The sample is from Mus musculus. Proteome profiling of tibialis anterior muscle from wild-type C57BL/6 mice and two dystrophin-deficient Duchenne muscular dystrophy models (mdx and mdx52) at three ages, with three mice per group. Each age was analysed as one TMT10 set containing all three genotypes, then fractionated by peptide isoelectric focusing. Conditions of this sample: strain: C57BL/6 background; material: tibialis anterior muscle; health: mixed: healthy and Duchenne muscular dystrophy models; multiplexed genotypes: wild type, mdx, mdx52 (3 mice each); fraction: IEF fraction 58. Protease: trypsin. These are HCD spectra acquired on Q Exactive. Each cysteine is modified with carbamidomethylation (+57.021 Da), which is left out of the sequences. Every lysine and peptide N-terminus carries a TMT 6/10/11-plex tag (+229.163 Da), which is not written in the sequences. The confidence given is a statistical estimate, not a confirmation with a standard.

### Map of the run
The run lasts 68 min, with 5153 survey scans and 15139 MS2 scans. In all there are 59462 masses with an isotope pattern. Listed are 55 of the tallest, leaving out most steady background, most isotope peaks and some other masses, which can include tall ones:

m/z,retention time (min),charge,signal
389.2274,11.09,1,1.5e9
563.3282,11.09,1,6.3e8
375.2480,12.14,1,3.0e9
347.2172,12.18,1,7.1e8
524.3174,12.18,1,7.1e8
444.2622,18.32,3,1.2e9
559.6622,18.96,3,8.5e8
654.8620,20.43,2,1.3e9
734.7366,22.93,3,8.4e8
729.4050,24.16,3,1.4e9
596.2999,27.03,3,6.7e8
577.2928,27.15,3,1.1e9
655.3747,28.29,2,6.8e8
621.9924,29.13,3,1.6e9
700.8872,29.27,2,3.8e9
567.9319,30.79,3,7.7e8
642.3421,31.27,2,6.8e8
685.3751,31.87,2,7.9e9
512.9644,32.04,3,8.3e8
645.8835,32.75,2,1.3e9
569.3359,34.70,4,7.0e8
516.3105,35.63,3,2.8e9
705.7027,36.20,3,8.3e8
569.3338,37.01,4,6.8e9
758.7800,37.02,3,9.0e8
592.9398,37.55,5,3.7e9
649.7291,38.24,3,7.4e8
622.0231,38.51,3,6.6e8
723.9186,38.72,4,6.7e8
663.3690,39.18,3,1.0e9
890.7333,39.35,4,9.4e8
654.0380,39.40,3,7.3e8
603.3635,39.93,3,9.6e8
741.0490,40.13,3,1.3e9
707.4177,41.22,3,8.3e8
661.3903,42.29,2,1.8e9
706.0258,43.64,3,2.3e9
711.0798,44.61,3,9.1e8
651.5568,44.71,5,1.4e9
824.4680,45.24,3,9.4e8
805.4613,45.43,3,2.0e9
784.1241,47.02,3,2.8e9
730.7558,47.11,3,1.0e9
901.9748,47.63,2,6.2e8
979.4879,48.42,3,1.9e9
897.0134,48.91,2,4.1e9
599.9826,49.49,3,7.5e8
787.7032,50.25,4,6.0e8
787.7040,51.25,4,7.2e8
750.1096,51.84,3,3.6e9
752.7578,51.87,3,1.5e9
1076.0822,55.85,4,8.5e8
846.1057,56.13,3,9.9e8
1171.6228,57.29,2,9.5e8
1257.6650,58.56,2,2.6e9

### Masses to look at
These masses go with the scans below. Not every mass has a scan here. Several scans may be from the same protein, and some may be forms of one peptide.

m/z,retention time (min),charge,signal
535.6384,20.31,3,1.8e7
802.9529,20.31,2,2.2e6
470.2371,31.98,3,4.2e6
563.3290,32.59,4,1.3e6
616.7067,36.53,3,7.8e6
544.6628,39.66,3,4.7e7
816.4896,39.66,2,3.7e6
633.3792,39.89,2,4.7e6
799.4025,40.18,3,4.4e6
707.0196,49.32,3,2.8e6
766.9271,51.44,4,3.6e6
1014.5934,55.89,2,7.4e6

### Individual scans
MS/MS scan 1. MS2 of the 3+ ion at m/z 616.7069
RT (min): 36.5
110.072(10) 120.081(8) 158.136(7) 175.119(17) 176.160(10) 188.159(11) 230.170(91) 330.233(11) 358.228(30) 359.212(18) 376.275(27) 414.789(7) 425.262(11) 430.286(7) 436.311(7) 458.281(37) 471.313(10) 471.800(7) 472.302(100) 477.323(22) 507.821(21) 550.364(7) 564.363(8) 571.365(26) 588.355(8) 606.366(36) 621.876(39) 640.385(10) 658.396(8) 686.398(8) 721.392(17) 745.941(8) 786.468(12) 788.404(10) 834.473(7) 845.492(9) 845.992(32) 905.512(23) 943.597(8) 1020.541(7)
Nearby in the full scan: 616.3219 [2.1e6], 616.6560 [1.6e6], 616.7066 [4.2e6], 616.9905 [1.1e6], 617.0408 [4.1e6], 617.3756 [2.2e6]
Ions assigned: 376.275: y1 +K, 477.323: y2 +T, 606.366: y3 +E, 721.392: y4 +D, 834.473: y5 +I, 905.512: y6 +A, 1020.541: y7 +D, 745.941: y9(2+) +LK, 358.228: b1 +Q, 471.313: b2 +L, 414.789: b3(2+) +K, 943.597: b4 +D, 472.302: b4(2+), 507.821: b5(2+) +A, 564.363: b6(2+) +I, 621.876: b7(2+) +D, 686.398: b8(2+) +E, 588.355: y3-H2O, 330.233: a1, 230.170: whole tag
Match: QLKDAIDETK (0.99)
Probably mixed in: EVLSQGSESFEHIR, 3+, precursor 616.32. Ions: 175.119: y1, 425.262: y3, 458.281: b2, 571.365: b3, 658.396: b4, 788.404: y6

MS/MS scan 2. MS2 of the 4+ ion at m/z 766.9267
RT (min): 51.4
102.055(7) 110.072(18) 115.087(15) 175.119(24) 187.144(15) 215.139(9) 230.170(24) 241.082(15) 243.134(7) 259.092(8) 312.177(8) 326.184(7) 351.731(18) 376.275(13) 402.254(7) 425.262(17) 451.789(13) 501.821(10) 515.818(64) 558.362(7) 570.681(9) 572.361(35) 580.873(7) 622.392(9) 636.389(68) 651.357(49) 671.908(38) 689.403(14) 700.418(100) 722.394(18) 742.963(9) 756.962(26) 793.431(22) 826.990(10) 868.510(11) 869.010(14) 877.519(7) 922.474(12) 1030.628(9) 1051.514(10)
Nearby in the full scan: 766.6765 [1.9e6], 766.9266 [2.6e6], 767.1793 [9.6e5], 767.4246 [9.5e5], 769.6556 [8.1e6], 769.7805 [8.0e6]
Ions assigned: 175.119: y1 +R, 312.177: y2 +H, 425.262: y3 +I, 651.357: y5 +PE, 326.184: y5(2+), 722.394: y6 +A, 793.431: y7 +A, 922.474: y8 +E, 1051.514: y9 +E, 351.731: b2(2+) +KD, 402.254: b3(2+) +T, 451.789: b4(2+) +V, 1030.628: b5 +Q, 515.818: b5(2+), 572.361: b6(2+) +I, 636.389: b7(2+) +Q, 671.908: b8(2+) +A, 700.418: b9(2+) +G, 756.962: b10(2+) +L, 187.144: int. TI-CO, 215.139: int. TI, 241.082: int. EE-H2O, 243.134: int. IE, 259.092: int. EE, 102.055: imm E, 110.072: imm H, 230.170: whole tag
Match: KDTVQIQAGLRTIEEEAAPEIHR at M+2 (0.80); KDTVQIQ(deam)AGLRTIEEEAAPEIHR at M+1 (0.10)

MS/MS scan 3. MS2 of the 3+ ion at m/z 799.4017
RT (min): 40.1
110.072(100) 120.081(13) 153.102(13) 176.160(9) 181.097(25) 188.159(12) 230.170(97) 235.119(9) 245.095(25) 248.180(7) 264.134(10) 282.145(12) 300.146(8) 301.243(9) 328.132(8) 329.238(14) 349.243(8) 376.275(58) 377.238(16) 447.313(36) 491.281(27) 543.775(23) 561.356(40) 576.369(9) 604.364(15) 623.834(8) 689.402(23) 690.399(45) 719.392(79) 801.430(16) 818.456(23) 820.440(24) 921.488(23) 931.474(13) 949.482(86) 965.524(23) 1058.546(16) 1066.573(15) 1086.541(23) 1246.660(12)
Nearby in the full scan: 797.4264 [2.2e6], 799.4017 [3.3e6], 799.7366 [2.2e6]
Ions assigned: 376.275: y1 +K, 447.313: y2 +A, 561.356: y3 +N, 690.399: y4 +E, 818.456: y5 +Q, 965.524: y6 +F, 1066.573: y7 +T, 377.238: b1 +F, 491.281: b2 +N, 604.364: b3 +L, 719.392: b4 +D, 820.440: b5 +T, 949.482: b6 +E, 1086.541: b7 +H, 543.775: b7(2+), 801.430: y5-NH3, 1246.660: y9-CH4SO, 931.474: b6-H2O, 349.243: a1, 576.369: a3, 921.488: a6, 1058.546: a7, 235.119: int. HP, 245.095: int. PM(ox), 110.072: imm H, 120.081: imm F, 230.170: whole tag
Match: FNLDTEHPM(ox)TFQENAK (0.90); FNLDTEHP(ox)MTFQENAK (0.05)

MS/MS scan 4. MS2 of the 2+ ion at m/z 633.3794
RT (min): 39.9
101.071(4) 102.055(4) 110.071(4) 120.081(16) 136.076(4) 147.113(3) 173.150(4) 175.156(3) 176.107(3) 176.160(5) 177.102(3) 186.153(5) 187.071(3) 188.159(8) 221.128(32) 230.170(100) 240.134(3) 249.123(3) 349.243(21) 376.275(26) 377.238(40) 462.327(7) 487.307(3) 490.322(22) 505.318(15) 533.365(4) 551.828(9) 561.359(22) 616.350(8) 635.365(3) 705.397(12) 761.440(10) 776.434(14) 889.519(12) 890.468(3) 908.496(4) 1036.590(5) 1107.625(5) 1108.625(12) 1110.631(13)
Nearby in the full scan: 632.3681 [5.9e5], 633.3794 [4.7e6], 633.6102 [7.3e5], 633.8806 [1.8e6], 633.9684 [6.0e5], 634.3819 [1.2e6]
Ions assigned: 376.275: y1 +K, 505.318: y2 +E, 705.397: y4 +AE, 776.434: y5 +A, 889.519: y6 +L, 377.238: b1 +F, 490.322: b2 +L, 561.359: b3 +A, 761.440: b5 +AE, 487.307: y2-H2O, 616.350: y3-H2O, 349.243: a1, 462.327: a2, 533.365: a3, 102.055: imm E, 120.081: imm F, 230.170: whole tag
Match: FLAAEEK (0.99)

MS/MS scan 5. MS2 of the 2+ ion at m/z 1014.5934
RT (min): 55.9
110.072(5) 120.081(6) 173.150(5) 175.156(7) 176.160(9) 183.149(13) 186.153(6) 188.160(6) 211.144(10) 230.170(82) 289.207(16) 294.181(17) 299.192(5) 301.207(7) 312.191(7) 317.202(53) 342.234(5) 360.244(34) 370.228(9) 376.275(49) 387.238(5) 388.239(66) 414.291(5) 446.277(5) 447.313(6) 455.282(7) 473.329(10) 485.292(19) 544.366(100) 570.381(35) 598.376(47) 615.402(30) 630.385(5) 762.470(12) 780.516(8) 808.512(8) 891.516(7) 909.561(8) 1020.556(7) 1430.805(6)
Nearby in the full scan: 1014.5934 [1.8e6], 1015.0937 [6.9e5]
Ions assigned: 376.275: y1 +K, 447.313: y2 +A, 544.366: y3 +P, 615.402: y4 +A, 762.470: y5 +F, 891.516: y6 +E, 1020.556: y7 +E, 1430.805: y11, 317.202: b1 +S, 388.239: b2 +A, 485.292: b3 +P, 598.376: b4 +L, 808.512: b6 +PL, 909.561: b7 +T, 370.228: b2-H2O, 289.207: a1, 360.244: a2, 570.381: a4, 780.516: a6, 183.149: int. PL-CO, 211.144: int. PL, 294.181: int. PLT-H2O, 312.191: int. PLT, 120.081: imm F, 230.170: whole tag
Match: SAPLPLTVEEFAPAK (0.99)

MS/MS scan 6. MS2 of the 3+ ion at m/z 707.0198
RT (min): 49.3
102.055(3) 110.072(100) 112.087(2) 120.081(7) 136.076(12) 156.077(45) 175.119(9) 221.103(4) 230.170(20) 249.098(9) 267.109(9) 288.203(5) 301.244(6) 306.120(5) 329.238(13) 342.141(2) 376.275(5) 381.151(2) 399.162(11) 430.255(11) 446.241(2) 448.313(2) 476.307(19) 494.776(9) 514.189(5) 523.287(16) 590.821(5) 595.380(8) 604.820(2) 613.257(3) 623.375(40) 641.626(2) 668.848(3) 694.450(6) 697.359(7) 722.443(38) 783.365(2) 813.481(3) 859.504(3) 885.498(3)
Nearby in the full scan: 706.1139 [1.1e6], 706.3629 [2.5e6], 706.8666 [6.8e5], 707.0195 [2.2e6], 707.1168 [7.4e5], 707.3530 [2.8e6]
Ions assigned: 156.077: y1 +H, 342.141: y3 +GE, 399.162: y4 +G, 514.189: y5 +D, 613.257: y6 +V, 783.365: y8 +GL, 329.238: b1 +V, 476.307: b2 +F, 623.375: b3 +F, 722.443: b4 +V, 859.504: b5 +H, 430.255: b5(2+), 494.776: b6(2+) +E, 523.287: b7(2+) +G, 604.820: b8(2+) +Y, 668.848: b9(2+) +Q, 697.359: b10(2+) +G, 267.109: y2-H2O, 381.151: y4-H2O, 301.244: a1, 448.313: a2, 595.380: a3, 694.450: a4, 102.055: imm E, 110.072: imm H, 120.081: imm F, 136.076: imm Y, 230.170: whole tag
Match: VFFVHEGYQGLVDGGEH (0.99)

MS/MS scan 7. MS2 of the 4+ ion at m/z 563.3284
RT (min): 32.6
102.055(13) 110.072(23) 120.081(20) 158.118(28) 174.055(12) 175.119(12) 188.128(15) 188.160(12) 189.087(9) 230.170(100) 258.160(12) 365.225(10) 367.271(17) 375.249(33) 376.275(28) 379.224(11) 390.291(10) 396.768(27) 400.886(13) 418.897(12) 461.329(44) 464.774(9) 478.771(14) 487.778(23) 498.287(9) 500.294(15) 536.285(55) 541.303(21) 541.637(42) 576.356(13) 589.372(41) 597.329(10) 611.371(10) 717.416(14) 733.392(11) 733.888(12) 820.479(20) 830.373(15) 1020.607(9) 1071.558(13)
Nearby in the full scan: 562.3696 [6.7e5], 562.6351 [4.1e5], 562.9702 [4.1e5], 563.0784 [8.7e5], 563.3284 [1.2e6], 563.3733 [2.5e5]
Ions assigned: none
Match: unknown

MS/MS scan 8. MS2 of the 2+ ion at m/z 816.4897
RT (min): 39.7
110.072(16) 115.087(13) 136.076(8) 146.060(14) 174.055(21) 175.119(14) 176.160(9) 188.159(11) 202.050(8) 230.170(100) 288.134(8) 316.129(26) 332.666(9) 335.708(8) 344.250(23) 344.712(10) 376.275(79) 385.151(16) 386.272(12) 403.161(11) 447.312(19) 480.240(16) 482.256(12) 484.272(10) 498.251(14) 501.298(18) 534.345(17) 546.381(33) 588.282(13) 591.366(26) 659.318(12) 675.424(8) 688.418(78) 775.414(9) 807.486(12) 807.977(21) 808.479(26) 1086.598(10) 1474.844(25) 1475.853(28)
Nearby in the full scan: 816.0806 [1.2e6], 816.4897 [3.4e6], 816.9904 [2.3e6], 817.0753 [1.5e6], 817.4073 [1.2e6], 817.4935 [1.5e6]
Ions assigned: 376.275: y1 +K, 546.381: y3 +GI, 675.424: y4 +E, 386.272: b1 +R, 501.298: b2 +D, 1086.598: b7, 484.272: b2-NH3, 807.486: precursor-H2O(2+), 807.977: precursor-NH3(2+), 230.170: whole tag, 808.479: precursor-NH3(2+) isotope
Match: RDELTLEGIK (0.99)

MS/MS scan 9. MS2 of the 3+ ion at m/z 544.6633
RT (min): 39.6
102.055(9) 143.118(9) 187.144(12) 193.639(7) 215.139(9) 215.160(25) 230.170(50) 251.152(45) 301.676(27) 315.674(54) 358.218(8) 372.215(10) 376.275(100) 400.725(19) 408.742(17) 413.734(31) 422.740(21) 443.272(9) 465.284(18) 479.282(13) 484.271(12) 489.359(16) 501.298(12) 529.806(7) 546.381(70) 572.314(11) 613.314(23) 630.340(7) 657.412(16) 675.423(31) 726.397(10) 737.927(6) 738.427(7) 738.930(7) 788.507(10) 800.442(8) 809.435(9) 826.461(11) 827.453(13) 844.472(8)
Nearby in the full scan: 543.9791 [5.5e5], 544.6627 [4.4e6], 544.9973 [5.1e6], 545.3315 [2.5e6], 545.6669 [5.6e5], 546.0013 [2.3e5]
The same neutral mass as scan 8, in a different charge state and at about the same time. Shared peaks include scan 8's b2, y1, y3 and y4.
Ions assigned: 376.275: y1 +K, 489.359: y2 +I, 546.381: y3 +G, 675.423: y4 +E, 788.507: y5 +L, 193.639: b1(2+) +R, 501.298: b2 +D, 251.152: b2(2+), 630.340: b3 +E, 315.674: b3(2+), 372.215: b4(2+) +L, 844.472: b5 +T, 422.740: b5(2+), 479.282: b6(2+) +L, 572.314: b8(2+) +EG, 657.412: y4-H2O, 484.271: b2-NH3, 613.314: b3-NH3, 726.397: b4-NH3, 826.461: b5-H2O, 827.453: b5-NH3, 413.734: b5-H2O(2+), 187.144: int. LT-CO, 215.139: int. LT, 102.055: imm E, 230.170: whole tag
Match: RDELTLEGIK (0.99)

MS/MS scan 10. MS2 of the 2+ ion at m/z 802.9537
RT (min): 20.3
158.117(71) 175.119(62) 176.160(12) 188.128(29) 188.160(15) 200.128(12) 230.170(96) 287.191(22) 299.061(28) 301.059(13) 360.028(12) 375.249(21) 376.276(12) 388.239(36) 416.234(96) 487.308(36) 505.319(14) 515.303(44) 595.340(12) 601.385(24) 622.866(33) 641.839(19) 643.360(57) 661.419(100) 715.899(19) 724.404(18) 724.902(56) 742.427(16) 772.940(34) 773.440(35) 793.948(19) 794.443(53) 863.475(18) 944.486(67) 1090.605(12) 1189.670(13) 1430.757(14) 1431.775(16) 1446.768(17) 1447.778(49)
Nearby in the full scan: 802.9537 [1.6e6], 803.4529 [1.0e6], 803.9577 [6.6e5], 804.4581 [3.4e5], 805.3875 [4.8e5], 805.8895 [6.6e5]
Ions assigned: 175.119: y1 +R, 661.419: y3 +KE, 863.475: y5 +SD, 1090.605: y7 +QV, 1189.670: y8 +V, 595.340: y8(2+), 287.191: b1 +G, 416.234: b2 +E, 515.303: b3 +V, 643.360: b4 +Q, 742.427: b5 +V, 944.486: b7 +SD, 715.899: b9(2+) +KE, 388.239: a2, 487.308: a3, 793.948: precursor-H2O(2+), 794.443: precursor-NH3(2+), 230.170: whole tag
Match: GEVQVSDKER (0.99)

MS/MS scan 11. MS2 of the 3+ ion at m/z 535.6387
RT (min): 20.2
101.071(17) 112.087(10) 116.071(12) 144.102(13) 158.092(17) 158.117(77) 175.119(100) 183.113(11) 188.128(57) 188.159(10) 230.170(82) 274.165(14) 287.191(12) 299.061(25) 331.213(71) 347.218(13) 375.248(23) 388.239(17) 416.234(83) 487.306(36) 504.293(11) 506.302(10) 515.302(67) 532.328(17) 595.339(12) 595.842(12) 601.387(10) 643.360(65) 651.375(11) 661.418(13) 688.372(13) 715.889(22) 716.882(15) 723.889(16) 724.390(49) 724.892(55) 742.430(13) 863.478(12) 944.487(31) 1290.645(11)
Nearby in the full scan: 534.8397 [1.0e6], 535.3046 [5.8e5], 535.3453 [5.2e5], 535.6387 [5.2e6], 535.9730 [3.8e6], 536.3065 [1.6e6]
Same neutral mass as scan 10, in a different charge state and at about the same time. Shared peaks include scan 10's b3, b4, b5, b7, y1, y3, y5 and y8(2+).
Ions assigned: 175.119: y1 +R, 661.418: y3 +KE, 331.213: y3(2+), 863.478: y5 +SD, 595.339: y8(2+) +VQV, 287.191: b1 +G, 416.234: b2 +E, 515.302: b3 +V, 643.360: b4 +Q, 742.430: b5 +V, 944.487: b7 +SD, 651.375: b8(2+) +K, 158.092: y1-NH3, 388.239: a2, 487.306: a3, 101.071: imm Q, 112.087: imm R-NH3, 230.170: whole tag, 595.842: y8(2+) isotope
Match: GEVQVSDKER (0.99)

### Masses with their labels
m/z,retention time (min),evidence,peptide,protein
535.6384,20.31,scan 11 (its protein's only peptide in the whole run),GEVQVSDKER,Sbds (rests on one peptide)
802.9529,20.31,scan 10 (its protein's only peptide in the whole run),GEVQVSDKER,Sbds (rests on one peptide)
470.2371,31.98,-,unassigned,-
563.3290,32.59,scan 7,unassigned,-
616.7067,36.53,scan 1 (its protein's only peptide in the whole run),QLKDAIDETK,Pla2g7 (rests on one peptide)
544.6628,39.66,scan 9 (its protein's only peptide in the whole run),RDELTLEGIK,Eif4a3 (rests on one peptide)
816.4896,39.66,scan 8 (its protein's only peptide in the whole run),RDELTLEGIK,Eif4a3 (rests on one peptide)
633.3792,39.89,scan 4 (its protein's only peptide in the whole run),FLAAEEK,Adprhl1 (rests on one peptide)
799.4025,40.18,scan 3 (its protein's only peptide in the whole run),FNLDTEHPM(ox)TFQENAK (site uncertain),Itgam (rests on one peptide)
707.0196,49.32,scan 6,VFFVHEGYQGLVDGGEH,Pfkm
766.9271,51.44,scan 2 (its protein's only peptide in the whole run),KDTVQIQAGLRTIEEEAAPEIHR at M+2 (uncertain),Cacna1s (rests on one peptide)
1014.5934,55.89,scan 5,SAPLPLTVEEFAPAK,Acin1